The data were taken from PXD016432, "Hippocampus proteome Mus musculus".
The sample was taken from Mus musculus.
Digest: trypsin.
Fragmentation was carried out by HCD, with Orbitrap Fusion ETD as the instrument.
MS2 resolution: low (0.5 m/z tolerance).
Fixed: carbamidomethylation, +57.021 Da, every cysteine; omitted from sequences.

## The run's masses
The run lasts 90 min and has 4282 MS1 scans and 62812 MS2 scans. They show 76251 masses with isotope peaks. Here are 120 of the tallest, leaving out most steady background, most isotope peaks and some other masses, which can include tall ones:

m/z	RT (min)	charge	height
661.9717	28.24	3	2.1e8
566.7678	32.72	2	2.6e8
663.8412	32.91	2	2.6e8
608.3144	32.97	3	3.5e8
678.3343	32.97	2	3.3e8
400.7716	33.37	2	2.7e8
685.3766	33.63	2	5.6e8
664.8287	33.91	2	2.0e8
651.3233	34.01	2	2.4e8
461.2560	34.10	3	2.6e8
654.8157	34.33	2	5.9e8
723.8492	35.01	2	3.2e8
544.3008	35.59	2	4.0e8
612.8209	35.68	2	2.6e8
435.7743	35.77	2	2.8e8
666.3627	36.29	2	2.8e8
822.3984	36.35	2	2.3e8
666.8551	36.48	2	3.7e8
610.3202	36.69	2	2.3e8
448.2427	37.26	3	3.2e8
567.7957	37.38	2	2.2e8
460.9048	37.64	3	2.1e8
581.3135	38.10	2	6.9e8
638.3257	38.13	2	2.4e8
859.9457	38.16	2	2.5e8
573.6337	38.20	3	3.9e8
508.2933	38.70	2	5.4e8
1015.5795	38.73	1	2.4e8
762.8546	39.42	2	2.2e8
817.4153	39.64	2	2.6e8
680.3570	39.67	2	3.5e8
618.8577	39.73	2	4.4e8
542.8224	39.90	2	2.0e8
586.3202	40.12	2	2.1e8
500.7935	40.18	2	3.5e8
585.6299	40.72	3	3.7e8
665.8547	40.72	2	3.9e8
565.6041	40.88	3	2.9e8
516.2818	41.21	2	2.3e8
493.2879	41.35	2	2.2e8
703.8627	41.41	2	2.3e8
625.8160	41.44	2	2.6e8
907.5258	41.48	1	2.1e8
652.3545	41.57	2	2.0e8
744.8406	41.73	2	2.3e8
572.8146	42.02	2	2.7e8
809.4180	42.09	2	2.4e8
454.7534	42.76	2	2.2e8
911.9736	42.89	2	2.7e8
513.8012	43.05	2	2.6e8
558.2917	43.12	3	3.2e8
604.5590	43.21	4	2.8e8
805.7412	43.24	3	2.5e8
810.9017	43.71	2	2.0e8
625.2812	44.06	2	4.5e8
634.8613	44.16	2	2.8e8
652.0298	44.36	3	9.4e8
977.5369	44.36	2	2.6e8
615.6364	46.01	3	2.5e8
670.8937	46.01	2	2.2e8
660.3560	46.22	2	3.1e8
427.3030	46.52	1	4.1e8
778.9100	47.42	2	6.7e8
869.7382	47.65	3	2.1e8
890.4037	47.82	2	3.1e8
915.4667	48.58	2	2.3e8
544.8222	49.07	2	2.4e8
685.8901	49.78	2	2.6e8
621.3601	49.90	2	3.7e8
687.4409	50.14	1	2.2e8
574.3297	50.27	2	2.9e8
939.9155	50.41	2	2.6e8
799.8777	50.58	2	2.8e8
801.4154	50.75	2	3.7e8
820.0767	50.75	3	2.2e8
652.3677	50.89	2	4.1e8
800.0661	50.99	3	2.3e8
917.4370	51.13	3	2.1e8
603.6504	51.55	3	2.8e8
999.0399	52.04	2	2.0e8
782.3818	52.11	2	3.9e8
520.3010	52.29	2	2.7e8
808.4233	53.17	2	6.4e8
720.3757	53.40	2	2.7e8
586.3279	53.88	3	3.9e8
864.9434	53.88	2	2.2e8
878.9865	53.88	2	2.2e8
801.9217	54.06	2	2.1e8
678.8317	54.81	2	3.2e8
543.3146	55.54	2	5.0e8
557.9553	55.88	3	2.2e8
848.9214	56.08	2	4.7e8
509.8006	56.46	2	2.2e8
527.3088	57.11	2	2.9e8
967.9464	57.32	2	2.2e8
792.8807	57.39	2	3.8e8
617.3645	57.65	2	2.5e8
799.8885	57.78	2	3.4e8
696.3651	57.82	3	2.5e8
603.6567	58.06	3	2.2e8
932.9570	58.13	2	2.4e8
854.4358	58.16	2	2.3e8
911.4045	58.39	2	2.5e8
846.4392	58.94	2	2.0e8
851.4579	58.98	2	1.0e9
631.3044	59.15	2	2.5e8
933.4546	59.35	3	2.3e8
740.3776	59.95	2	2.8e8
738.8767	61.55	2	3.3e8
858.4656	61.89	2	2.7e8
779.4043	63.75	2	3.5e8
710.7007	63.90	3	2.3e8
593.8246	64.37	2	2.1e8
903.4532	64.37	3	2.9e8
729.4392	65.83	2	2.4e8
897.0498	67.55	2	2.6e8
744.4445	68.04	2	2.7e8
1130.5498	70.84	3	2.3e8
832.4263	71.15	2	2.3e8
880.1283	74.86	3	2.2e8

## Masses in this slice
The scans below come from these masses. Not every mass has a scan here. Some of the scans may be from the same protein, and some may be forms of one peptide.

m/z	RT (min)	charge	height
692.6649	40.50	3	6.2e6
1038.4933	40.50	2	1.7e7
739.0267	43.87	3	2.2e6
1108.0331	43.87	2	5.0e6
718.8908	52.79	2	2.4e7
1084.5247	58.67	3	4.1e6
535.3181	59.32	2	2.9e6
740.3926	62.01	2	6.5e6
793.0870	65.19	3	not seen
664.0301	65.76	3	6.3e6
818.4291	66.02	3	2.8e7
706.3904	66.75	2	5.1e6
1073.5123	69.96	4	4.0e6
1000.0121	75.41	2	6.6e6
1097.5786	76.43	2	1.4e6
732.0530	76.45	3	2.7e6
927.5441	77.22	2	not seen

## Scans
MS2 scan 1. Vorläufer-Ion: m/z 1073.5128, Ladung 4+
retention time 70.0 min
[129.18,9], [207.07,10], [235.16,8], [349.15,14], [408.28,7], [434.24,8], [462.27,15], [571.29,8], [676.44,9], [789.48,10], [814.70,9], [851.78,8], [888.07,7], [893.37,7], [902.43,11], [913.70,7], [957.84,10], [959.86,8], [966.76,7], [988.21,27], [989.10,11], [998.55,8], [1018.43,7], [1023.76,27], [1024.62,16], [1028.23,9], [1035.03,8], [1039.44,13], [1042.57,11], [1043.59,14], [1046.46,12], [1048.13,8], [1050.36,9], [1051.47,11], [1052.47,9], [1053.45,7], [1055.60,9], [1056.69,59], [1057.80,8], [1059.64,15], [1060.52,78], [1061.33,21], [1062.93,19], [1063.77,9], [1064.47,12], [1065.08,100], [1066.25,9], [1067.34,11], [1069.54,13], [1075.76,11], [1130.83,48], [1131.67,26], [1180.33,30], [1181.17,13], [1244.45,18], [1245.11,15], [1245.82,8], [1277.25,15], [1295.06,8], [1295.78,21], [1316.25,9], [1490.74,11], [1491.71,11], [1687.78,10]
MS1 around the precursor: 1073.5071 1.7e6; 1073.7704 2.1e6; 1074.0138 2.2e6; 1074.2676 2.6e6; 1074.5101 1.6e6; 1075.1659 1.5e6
Leading candidate: SFNIVDIKPANMEELTEVITAAEFHPN[Deamidated]SCNTFVYSSSK [35%]; alternatively SFNIVDIKPANMEELTEVITAAEFHPNSCN[Deamidated]TFVYSSSK [25%]; alternatively SFNIVDIKPAN[Deamidated]MEELTEVITAAEFHPNSCNTFVYSSSK [25%]
The peaks do not settle the modification site.
Assigned peaks, assuming the first:
| m/z | ion |
|---|---|
| 129.18 | y1-H2O |
| 207.07 | a2 |
| 235.16 | b2 |
| 349.15 | b3 |
| 408.28 | y4 |
| 434.24 | a4 |
| 462.27 | b4 |
| 571.29 | y5 |
| 676.44 | b6 |
| 789.48 | b7 |
| 851.78 | b15^2 |
| 1130.83 | y20^2 |
| 1180.33 | y21^2 |
| 1244.45 | y33^3 |
| 1245.11 | y22^2 |
| 1295.78 | y23^2 |
| 1687.78 | y30^2 or b30^2 |

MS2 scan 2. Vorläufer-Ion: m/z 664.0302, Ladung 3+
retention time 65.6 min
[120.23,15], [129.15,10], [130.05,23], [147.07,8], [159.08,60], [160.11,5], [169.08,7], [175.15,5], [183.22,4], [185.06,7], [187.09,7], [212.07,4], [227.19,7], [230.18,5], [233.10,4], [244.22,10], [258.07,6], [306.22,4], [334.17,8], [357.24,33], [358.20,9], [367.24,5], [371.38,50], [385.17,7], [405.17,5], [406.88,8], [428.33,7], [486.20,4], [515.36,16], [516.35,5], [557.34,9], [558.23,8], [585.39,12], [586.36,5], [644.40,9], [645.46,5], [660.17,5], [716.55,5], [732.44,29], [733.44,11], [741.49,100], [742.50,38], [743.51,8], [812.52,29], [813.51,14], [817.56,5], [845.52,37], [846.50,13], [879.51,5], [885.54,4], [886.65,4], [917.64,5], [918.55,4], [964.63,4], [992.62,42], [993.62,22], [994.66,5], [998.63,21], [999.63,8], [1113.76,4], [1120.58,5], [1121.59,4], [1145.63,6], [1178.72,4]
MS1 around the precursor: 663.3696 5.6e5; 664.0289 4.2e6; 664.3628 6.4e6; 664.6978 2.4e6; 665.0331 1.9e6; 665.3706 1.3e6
Leading candidate: KEDLVFIFWAPESAPLK [99%]
Assigned peaks:
| m/z | ion |
|---|---|
| 120.23 | F immonium |
| 129.15 | y1-H2O |
| 130.05 | y1-NH3 or b2^2 |
| 147.07 | y1 |
| 159.08 | W immonium |
| 187.09 | b3^2 |
| 230.18 | a2 |
| 357.24 | y3 |
| 358.20 | y3+i |
| 371.38 | y7^2 |
| 406.88 | y8^2 |
| 428.33 | y4 |
| 486.20 | b4 |
| 515.36 | y5 |
| 516.35 | y5+i |
| 557.34 | a5 |
| 585.39 | b5 |
| 586.36 | b5+i |
| 644.40 | y6 |
| 645.46 | y6+i |
| 732.44 | b6 |
| 733.44 | b6+i |
| 741.49 | y7 |
| 742.50 | y7+i |
| 812.52 | y8 |
| 813.51 | y8+i |
| 845.52 | b7 |
| 846.50 | b7+i |
| 992.62 | b8 |
| 993.62 | b8+i |
| 998.63 | y9 |
| 999.63 | y9+i |
| 1145.63 | y10 |
| 1178.72 | b9 |

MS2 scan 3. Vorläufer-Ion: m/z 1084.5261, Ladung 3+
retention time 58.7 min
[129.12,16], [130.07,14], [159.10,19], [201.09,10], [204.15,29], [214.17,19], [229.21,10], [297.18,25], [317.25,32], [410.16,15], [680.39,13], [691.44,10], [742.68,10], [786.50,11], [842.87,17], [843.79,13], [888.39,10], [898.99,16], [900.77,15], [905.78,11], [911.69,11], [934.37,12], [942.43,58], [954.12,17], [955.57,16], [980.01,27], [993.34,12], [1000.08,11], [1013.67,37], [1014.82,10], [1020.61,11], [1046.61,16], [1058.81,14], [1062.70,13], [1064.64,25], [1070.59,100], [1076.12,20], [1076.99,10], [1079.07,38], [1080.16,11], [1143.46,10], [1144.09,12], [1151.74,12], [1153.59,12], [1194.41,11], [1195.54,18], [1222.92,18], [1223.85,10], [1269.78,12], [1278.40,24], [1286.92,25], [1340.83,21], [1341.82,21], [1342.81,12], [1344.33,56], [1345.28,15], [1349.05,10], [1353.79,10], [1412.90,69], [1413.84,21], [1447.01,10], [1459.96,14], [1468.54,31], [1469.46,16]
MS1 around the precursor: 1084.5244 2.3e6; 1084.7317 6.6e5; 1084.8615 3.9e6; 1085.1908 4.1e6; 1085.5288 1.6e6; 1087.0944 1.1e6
Leading candidate: [Carbamyl]-AVTLHDQGTTQWADLSSQFYLREEDIGK [55%]
Assigned peaks:
| m/z | ion |
|---|---|
| 129.12 | y1-H2O |
| 159.10 | W immonium |
| 204.15 | y2 |
| 214.17 | b2 |
| 297.18 | b3-H2O |
| 317.25 | y3 |
| 410.16 | b4-H2O |
| 680.39 | b6 |
| 691.44 | b12^2 |
| 786.50 | y13^2 |
| 842.87 | y14^2 |
| 900.77 | y15^2 |
| 942.43 | y24^3 |
| 980.01 | y25^3 |
| 1013.67 | y26^3 |
| 1143.46 | y19^2 |
| 1194.41 | y20^2 |
| 1195.54 | b11 |
| 1222.92 | y21^2 |
| 1269.78 | y10 |
| 1286.92 | y22^2 |
| 1344.33 | y23^2 |
| 1412.90 | y24^2 |
| 1468.54 | b25^2 |

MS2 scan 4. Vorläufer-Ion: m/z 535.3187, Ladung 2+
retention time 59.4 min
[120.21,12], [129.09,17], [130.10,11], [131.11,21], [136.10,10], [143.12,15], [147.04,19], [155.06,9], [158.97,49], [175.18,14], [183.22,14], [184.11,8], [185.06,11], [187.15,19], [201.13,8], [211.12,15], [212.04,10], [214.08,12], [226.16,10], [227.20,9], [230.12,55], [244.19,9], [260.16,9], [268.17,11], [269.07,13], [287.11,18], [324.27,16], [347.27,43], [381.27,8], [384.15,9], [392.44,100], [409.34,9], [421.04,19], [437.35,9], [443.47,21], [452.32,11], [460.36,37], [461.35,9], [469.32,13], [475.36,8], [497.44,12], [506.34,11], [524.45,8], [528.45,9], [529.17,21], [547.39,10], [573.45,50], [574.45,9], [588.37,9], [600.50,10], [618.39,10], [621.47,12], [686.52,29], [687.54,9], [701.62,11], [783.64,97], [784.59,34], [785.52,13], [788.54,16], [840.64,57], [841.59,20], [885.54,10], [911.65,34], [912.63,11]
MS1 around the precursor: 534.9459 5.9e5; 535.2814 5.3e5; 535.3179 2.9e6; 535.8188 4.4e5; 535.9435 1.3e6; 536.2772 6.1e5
Leading candidate: [Carbamyl]-DAGPLLISLK [90%]
Assigned peaks:
| m/z | ion |
|---|---|
| 131.11 | a1 |
| 147.04 | y1 |
| 158.97 | b1 |
| 230.12 | b2 |
| 260.16 | y2 |
| 269.07 | b3-H2O |
| 287.11 | b3 |
| 347.27 | y3 |
| 384.15 | b4 |
| 392.44 | y7^2 |
| 421.04 | y8^2 |
| 460.36 | y4 |
| 461.35 | y4+i |
| 469.32 | a5 |
| 573.45 | y5 |
| 574.45 | y5+i |
| 686.52 | y6 |
| 687.54 | y6+i |
| 783.64 | y7 |
| 784.59 | y7+i |
| 840.64 | y8 |
| 841.59 | y8+i |
| 911.65 | y9 |
| 912.63 | y9+i |

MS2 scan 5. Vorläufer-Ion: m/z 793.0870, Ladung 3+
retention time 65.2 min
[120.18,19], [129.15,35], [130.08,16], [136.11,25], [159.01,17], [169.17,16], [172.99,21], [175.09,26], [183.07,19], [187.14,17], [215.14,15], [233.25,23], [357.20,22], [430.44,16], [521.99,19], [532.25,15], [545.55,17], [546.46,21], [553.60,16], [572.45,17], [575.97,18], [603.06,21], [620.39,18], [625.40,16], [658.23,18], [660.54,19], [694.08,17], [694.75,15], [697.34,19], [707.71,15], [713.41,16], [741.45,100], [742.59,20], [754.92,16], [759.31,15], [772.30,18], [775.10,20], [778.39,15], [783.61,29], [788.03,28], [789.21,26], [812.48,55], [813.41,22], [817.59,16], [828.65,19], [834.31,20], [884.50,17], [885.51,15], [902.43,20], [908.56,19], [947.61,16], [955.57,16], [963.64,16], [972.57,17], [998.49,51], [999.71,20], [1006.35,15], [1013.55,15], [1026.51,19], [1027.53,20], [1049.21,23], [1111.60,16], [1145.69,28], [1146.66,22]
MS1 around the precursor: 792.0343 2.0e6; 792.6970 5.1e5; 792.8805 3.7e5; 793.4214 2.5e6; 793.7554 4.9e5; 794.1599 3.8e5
Leading candidate: [Carbamyl]-ESKKEDLVFIFWAPESAPLK [30%]
Assigned peaks:
| m/z | ion |
|---|---|
| 120.18 | F immonium |
| 129.15 | y1-H2O |
| 159.01 | W immonium |
| 172.99 | b1 |
| 357.20 | y3 |
| 741.45 | y7 |
| 742.59 | y7+i |
| 783.61 | b12^2 |
| 812.48 | y8 |
| 813.41 | y8+i |
| 972.57 | b8 |
| 998.49 | y9 |
| 1145.69 | y10 |
| 1146.66 | y10+i |

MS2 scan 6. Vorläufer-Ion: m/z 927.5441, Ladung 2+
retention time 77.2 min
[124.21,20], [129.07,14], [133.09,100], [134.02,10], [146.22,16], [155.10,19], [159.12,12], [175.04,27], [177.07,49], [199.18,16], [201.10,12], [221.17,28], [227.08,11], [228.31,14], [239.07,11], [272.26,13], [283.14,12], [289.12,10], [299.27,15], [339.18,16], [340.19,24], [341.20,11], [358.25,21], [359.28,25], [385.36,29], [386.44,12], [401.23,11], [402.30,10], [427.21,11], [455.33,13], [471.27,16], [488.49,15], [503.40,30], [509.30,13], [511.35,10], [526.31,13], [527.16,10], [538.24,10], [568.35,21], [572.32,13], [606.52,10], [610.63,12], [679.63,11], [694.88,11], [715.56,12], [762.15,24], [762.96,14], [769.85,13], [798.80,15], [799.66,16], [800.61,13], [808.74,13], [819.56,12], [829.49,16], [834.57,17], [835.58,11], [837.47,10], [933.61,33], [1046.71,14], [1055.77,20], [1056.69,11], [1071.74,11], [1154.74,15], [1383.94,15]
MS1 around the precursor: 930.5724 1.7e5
Leading candidate: [Carbamyl]-GLSGLTQVLLNVLTLNR [90%]
Assigned peaks:
| m/z | ion |
|---|---|
| 272.26 | y2-NH3 |
| 283.14 | b3-H2O |
| 289.12 | y2 |
| 340.19 | b4-H2O |
| 358.25 | b4 |
| 402.30 | y3 |
| 471.27 | b5 |
| 503.40 | y4 |
| 572.32 | b6 |
| 715.56 | y6 |
| 799.66 | b8 |
| 829.49 | y7 |
| 1055.77 | y9 |
| 1056.69 | y9+i |
| 1154.74 | y10 |
| 1383.94 | y12 |

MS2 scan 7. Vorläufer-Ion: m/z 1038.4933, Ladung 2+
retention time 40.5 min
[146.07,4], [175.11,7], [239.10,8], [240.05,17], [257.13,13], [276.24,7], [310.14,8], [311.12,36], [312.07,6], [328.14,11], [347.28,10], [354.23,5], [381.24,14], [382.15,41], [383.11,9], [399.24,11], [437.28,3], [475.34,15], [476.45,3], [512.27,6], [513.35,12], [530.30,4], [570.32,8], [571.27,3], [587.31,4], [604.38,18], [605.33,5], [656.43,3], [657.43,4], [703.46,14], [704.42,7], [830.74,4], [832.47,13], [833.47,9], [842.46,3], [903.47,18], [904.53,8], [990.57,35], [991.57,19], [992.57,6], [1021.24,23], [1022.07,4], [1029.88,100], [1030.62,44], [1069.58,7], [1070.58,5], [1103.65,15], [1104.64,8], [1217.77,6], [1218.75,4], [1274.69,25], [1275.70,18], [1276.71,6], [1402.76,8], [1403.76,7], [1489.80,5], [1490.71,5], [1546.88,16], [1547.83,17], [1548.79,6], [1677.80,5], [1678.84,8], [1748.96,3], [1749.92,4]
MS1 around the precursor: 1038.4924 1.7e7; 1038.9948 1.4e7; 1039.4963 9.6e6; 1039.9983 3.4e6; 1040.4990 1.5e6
Leading candidate: QQAAMGSQGNLSAEVEQATR [99%]
Assigned peaks:
| m/z | ion |
|---|---|
| 175.11 | y1 |
| 239.10 | b2-H2O |
| 240.05 | b2-NH3 |
| 257.13 | b2 |
| 276.24 | y2 |
| 310.14 | b3-H2O |
| 311.12 | b3-NH3 |
| 328.14 | b3 |
| 347.28 | y3 |
| 381.24 | b4-H2O |
| 382.15 | b4-NH3 |
| 383.11 | b4-NH3+i |
| 399.24 | b4 |
| 475.34 | y4 |
| 476.45 | y4+i |
| 512.27 | b5-H2O |
| 513.35 | b5-NH3 |
| 530.30 | b5 |
| 570.32 | b6-NH3 |
| 571.27 | b6-NH3+i |
| 604.38 | y5 |
| 605.33 | y5+i |
| 656.43 | b7-H2O |
| 657.43 | b7-NH3 |
| 703.46 | y6 |
| 704.42 | y6+i |
| 832.47 | y7 |
| 833.47 | y7+i |
| 842.46 | b9-NH3 |
| 903.47 | y8 |
| 904.53 | y8+i |
| 990.57 | y9 |
| 991.57 | y9+i |
| 1029.88 | prec-H2O^2 |
| 1069.58 | b11-NH3 |
| 1070.58 | b11-NH3+i |
| 1103.65 | y10 |
| 1104.64 | y10+i |
| 1217.77 | y11 |
| 1218.75 | y11+i |
| 1274.69 | y12 |
| 1275.70 | y12+i |
| 1402.76 | y13 |
| 1403.76 | y13+i |
| 1489.80 | y14 |
| 1490.71 | y14+i |
| 1546.88 | y15 |
| 1547.83 | y15+i |
| 1677.80 | y16 |
| 1748.96 | y17 |
| 1749.92 | y17+i |

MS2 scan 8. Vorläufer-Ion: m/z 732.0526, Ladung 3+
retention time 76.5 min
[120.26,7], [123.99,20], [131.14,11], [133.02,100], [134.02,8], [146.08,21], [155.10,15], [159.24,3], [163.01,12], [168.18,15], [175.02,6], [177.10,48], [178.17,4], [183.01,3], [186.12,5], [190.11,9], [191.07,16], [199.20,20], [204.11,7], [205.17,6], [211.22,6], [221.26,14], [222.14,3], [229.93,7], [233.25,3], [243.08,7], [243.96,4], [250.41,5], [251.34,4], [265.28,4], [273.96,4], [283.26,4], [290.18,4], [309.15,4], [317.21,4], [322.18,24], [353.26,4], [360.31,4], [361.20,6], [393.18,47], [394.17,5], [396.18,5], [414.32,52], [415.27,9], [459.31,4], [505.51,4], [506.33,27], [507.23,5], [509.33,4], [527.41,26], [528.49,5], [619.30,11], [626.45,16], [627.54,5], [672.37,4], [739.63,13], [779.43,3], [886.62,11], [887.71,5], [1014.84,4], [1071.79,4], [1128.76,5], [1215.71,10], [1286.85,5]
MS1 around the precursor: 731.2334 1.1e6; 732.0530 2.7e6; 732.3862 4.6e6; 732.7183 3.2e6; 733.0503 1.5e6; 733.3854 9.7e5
Leading candidate: [Carbamyl]-FMALICEASGGGAFLVLPLGK [90%]
Assigned peaks:
| m/z | ion |
|---|---|
| 120.26 | F immonium |
| 159.24 | y3^2 |
| 163.01 | a1 |
| 186.12 | y2-H2O |
| 191.07 | b1 |
| 204.11 | y2 |
| 317.21 | y3 |
| 322.18 | b2 |
| 393.18 | b3 |
| 394.17 | b3+i |
| 414.32 | y4 |
| 415.27 | y4+i |
| 506.33 | b4 |
| 507.23 | b4+i |
| 509.33 | y5-H2O |
| 527.41 | y5 |
| 528.49 | y5+i |
| 619.30 | b5 or b12^2 |
| 626.45 | y6 |
| 627.54 | y6+i |
| 739.63 | y7 |
| 779.43 | b6 |
| 886.62 | y8 |
| 887.71 | y8+i |
| 1071.79 | y11 |
| 1128.76 | y12 |
| 1215.71 | y13 |
| 1286.85 | y14 |

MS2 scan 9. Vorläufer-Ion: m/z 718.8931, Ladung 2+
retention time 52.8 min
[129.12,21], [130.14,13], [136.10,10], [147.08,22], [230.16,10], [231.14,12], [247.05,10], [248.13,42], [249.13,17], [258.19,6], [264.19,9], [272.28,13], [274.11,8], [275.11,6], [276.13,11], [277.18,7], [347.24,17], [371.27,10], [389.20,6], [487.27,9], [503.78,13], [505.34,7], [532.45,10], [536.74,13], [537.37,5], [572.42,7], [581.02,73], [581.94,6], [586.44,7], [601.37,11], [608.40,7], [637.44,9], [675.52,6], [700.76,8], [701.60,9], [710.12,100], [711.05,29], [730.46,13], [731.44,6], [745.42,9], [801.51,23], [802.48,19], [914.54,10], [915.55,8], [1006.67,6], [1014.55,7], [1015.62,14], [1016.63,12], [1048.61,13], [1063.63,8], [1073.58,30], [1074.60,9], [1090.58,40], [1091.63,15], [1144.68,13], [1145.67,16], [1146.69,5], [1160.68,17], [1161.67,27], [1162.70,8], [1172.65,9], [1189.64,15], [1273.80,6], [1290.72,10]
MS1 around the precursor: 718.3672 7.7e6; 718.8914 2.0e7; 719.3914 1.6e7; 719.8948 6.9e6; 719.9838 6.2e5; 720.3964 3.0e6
Leading candidate: QFLFRPWDVTK [90%]
Assigned peaks:
| m/z | ion |
|---|---|
| 129.12 | y1-H2O |
| 147.08 | y1 |
| 230.16 | y2-H2O |
| 231.14 | y2-NH3 |
| 248.13 | a2 or y2 |
| 258.19 | b2-H2O |
| 276.13 | b2 |
| 347.24 | y3 |
| 371.27 | b3-H2O |
| 389.20 | b3 |
| 572.42 | y9-H2O^2 |
| 581.02 | y9^2 |
| 675.52 | b5-NH3 |
| 710.12 | prec-H2O^2 |
| 745.42 | y6 |
| 1048.61 | y8 |
| 1073.58 | b8-NH3 |
| 1074.60 | b8-NH3+i |
| 1090.58 | b8 |
| 1091.63 | b8+i |
| 1144.68 | y9-NH3 |
| 1161.67 | y9 |
| 1162.70 | y9+i |
| 1172.65 | b9-NH3 |
| 1189.64 | b9 |
| 1273.80 | b10-NH3 |
| 1290.72 | b10 |

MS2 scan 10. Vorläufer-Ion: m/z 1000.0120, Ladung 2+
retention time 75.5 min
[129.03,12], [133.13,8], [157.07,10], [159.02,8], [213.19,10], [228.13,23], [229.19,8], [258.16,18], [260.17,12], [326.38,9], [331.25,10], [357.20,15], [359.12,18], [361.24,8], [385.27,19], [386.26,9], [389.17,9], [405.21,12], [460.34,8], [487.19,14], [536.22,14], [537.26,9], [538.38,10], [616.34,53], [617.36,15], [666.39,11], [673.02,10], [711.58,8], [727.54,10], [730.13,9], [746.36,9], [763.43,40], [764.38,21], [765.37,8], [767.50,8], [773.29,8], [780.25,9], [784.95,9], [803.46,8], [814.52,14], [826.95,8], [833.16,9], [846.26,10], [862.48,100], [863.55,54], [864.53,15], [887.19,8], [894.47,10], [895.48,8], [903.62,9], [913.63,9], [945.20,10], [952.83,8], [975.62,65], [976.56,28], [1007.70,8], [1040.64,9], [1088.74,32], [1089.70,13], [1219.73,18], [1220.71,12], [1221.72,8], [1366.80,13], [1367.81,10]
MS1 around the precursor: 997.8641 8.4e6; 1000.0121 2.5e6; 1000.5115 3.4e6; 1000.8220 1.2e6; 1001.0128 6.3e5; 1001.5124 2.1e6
Leading candidate: no peptide assigned

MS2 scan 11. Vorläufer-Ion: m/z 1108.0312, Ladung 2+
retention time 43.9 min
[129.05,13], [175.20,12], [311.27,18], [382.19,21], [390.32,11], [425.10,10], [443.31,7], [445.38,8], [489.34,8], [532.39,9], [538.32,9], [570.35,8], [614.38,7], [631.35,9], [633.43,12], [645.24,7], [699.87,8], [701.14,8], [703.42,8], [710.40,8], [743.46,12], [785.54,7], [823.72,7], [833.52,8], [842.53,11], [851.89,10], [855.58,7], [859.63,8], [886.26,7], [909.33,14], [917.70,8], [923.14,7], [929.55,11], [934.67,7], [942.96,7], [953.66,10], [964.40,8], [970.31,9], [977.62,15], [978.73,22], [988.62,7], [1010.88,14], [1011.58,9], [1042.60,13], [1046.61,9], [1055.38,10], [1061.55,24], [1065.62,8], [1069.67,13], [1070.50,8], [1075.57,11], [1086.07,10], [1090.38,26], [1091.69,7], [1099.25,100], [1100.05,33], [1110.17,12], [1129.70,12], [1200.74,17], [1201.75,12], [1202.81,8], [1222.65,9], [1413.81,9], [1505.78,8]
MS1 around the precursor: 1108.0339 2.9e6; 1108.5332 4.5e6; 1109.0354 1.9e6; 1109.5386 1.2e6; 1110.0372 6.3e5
Leading candidate: [Gln->pyro-Glu]-QQAAMGSQGNLSAEVEQATRR [99%]
Assigned peaks:
| m/z | ion |
|---|---|
| 175.20 | y1 |
| 311.27 | b3 |
| 382.19 | b4 |
| 570.35 | b6 |
| 614.38 | y5-NH3 |
| 631.35 | y5 |
| 743.46 | y6-NH3 |
| 785.54 | b8 |
| 823.72 | y15^2 |
| 842.53 | b9 |
| 859.63 | y7 |
| 917.70 | y17^2 |
| 988.62 | y8 |
| 1042.60 | y9-NH3 |
| 1069.67 | b11 |
| 1070.50 | b11+i |
| 1099.25 | prec-H2O^2 |
| 1129.70 | y10-NH3 |
| 1413.81 | y13-NH3 |

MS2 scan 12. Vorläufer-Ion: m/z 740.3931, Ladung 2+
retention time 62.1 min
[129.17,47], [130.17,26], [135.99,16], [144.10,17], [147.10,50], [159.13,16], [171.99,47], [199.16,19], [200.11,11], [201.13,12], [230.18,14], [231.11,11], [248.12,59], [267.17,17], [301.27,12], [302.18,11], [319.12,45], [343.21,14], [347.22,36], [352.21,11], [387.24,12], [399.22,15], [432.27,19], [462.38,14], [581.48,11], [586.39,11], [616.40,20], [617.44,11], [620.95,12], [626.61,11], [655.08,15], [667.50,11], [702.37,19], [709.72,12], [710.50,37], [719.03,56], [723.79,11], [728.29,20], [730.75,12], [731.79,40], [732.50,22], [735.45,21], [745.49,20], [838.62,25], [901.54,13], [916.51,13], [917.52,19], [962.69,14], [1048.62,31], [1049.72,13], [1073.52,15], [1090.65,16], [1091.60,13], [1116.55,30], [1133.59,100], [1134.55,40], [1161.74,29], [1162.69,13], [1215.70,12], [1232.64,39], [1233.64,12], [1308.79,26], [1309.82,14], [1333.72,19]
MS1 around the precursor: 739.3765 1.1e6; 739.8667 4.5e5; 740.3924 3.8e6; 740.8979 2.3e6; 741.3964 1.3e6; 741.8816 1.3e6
Compared with scan 9, the neutral mass is about 43.00 Da heavier. The peaks in common include scan 9's y1, y3, y6, y8, y9 and y9^2. Shifted by that mass: that scan's b2 to 319.12, b3 to 432.27, b8 to 1133.59, b9 to 1232.64, b10 to 1333.72.
Leading candidate: [Carbamyl]-QFLFRPWDVTK [90%]
Assigned peaks:
| m/z | ion |
|---|---|
| 129.17 | y1-H2O |
| 144.10 | a1 |
| 147.10 | y1 |
| 159.13 | W immonium |
| 171.99 | b1 |
| 230.18 | y2-H2O |
| 248.12 | y2 |
| 319.12 | b2 |
| 347.22 | y3 |
| 432.27 | b3 |
| 462.38 | y4 |
| 581.48 | y9^2 |
| 655.08 | y10^2 |
| 667.50 | b10^2 |
| 731.79 | prec-H2O^2 |
| 735.45 | b5 |
| 745.49 | y6 |
| 901.54 | y7 |
| 1048.62 | y8 |
| 1049.72 | y8+i |
| 1116.55 | b8-NH3 |
| 1133.59 | b8 |
| 1134.55 | b8+i |
| 1161.74 | y9 |
| 1162.69 | y9+i |
| 1215.70 | b9-NH3 |
| 1232.64 | b9 |
| 1233.64 | b9+i |
| 1308.79 | y10 |
| 1309.82 | y10+i |
| 1333.72 | b10 |

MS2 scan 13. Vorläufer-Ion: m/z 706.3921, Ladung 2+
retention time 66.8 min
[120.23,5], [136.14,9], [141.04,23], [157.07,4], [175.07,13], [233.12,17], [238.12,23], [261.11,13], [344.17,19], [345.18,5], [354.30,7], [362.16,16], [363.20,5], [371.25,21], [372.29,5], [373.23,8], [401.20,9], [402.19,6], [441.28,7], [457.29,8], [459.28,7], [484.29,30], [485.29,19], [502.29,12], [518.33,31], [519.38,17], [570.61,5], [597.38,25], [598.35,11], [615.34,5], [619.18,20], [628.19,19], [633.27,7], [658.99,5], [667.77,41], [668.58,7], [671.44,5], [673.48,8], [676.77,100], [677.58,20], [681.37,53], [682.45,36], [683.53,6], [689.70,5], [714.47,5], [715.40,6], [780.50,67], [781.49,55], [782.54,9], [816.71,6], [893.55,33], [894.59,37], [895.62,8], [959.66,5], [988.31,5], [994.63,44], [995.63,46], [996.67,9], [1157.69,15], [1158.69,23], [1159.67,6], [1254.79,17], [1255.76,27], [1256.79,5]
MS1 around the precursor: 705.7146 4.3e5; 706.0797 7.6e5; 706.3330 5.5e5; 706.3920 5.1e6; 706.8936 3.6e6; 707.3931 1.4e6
Leading candidate: RSSGPPTTIPRSR [90%]
Assigned peaks:
| m/z | ion |
|---|---|
| 157.07 | y1-H2O |
| 175.07 | y1 |
| 371.25 | b4-NH3 |
| 372.29 | b4-NH3+i |
| 401.20 | y3-NH3 |
| 457.29 | a5 |
| 628.19 | y5 or y12^2 |
| 994.63 | b10 |
| 1255.76 | y12 |
| 1256.79 | y12+i |

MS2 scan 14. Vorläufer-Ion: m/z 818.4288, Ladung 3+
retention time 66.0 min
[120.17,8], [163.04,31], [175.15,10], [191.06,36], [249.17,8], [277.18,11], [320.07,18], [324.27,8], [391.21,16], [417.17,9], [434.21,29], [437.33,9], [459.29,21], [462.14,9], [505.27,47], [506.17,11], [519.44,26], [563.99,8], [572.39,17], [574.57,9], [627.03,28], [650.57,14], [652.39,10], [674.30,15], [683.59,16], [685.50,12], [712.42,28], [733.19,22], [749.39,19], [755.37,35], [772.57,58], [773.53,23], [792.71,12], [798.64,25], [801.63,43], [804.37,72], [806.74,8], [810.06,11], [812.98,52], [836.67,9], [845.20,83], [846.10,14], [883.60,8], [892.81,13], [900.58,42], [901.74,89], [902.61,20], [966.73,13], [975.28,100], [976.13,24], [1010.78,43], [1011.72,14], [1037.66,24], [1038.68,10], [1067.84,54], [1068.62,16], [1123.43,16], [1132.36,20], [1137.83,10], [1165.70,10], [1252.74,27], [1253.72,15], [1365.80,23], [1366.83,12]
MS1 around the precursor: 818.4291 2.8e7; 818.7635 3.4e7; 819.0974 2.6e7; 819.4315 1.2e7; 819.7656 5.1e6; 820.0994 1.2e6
Leading candidate: [Carbamyl]-FENAFLSHVISQHQSLLGNIR [85%]
Assigned peaks:
| m/z | ion |
|---|---|
| 120.17 | F immonium |
| 163.04 | a1 |
| 175.15 | y1 |
| 191.06 | b1 |
| 320.07 | b2 |
| 417.17 | b3-NH3 |
| 434.21 | b3 |
| 459.29 | y4 |
| 505.27 | b4 |
| 506.17 | b4+i |
| 519.44 | y9^2 |
| 563.99 | y15^3 |
| 572.39 | y5 |
| 574.57 | y10-H2O^2 |
| 627.03 | y11^2 |
| 650.57 | y17^3 |
| 652.39 | b5 |
| 674.30 | y18^3 or y12-H2O^2 |
| 683.59 | y12^2 |
| 685.50 | y6 |
| 712.42 | y19^3 |
| 733.19 | y13^2 |
| 755.37 | y20^3 |
| 772.57 | y7 |
| 773.53 | y7+i |
| 801.63 | y14^2 |
| 845.20 | y15^2 |
| 883.60 | y8-NH3 |
| 900.58 | y8 |
| 901.74 | y16^2 |
| 975.28 | y17^2 |
| 1010.78 | y18^2 |
| 1037.66 | y9 |
| 1038.68 | y9+i |
| 1067.84 | y19^2 |
| 1132.36 | y20^2 |
| 1165.70 | y10 |
| 1252.74 | y11 |
| 1253.72 | y11+i |
| 1365.80 | y12 |
| 1366.83 | y12+i |

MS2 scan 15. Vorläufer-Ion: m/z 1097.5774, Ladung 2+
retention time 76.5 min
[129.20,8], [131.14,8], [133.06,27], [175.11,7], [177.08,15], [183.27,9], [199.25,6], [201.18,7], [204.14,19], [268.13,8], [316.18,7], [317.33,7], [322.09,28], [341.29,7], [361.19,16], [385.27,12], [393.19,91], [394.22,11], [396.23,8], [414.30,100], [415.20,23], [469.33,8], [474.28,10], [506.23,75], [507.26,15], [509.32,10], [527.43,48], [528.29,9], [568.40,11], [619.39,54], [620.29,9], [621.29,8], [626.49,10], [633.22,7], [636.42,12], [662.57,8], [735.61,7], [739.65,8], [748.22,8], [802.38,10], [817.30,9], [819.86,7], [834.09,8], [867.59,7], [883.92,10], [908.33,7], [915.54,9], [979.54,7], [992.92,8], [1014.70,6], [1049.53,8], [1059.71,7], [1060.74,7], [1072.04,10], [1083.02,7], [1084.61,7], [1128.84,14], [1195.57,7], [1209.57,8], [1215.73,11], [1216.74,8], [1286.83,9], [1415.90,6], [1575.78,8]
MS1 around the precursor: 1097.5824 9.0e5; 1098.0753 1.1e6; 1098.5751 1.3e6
The same neutral mass as scan 8, at another charge and at about the same time. Recurring here: scan 8's y2, y4, y5, y6, y7, y12, y13 and y14.
Leading candidate: [Carbamyl]-FMALICEASGGGAFLVLPLGK [90%]
Assigned peaks:
| m/z | ion |
|---|---|
| 129.20 | y1-H2O |
| 204.14 | y2 |
| 322.09 | b2 |
| 393.19 | b3 |
| 394.22 | b3+i |
| 396.23 | y4-H2O |
| 414.30 | y4 |
| 415.20 | y4+i |
| 506.23 | b4 |
| 507.26 | b4+i |
| 509.32 | y5-H2O |
| 527.43 | y5 |
| 528.29 | y5+i |
| 619.39 | b5 |
| 620.29 | b5+i |
| 626.49 | y6 |
| 739.65 | y7 |
| 908.33 | b7 |
| 979.54 | b8 |
| 1014.70 | y10 |
| 1128.84 | y12 |
| 1209.57 | a12 |
| 1215.73 | y13 |
| 1216.74 | y13+i |
| 1286.83 | y14 |
| 1415.90 | y15 |
| 1575.78 | y16 |

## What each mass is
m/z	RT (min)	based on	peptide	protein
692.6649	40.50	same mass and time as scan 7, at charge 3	QQAAMGSQGNLSAEVEQATR	Atp6v1g2
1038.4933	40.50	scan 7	QQAAMGSQGNLSAEVEQATR	Atp6v1g2
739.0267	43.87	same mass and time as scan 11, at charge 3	[Gln->pyro-Glu]-QQAAMGSQGNLSAEVEQATRR	Atp6v1g2
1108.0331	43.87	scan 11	[Gln->pyro-Glu]-QQAAMGSQGNLSAEVEQATRR	Atp6v1g2
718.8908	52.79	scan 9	QFLFRPWDVTK	Uba1
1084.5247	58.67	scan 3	[Carbamyl]-AVTLHDQGTTQWADLSSQFYLREEDIGK (uncertain)	Uba1, if the peptide is right
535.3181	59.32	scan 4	[Carbamyl]-DAGPLLISLK	Coro1a
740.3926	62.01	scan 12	[Carbamyl]-QFLFRPWDVTK	Uba1
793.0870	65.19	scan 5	[Carbamyl]-ESKKEDLVFIFWAPESAPLK (only a guess)	Cfl2, if the peptide is right
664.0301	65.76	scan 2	KEDLVFIFWAPESAPLK	Cfl2
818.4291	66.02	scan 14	[Carbamyl]-FENAFLSHVISQHQSLLGNIR	Atp5f1a
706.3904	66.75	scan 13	RSSGPPTTIPRSR	Ogdhl
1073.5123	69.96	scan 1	SFNIVDIKPANMEELTEVITAAEFHPN[Deamidated]SCNTFVYSSSK (site uncertain)	Ppp2r2a
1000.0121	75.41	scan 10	no label	-
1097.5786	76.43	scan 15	[Carbamyl]-FMALICEASGGGAFLVLPLGK	Coro1a
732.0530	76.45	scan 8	[Carbamyl]-FMALICEASGGGAFLVLPLGK	Coro1a
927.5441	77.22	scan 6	[Carbamyl]-GLSGLTQVLLNVLTLNR	Ggt7

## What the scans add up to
- Scans 4, 8 and 15: 2 peptides of Coronin-1A (Coro1a, O89053). These scans cover residues 46-66 and 384-393 of its 461 residues.
- Scans 7 and 11: 2 peptides of V-type proton ATPase subunit G 2 (Atp6v1g2, Q9WTT4). These scans cover residues 59-79 of its 118 residues.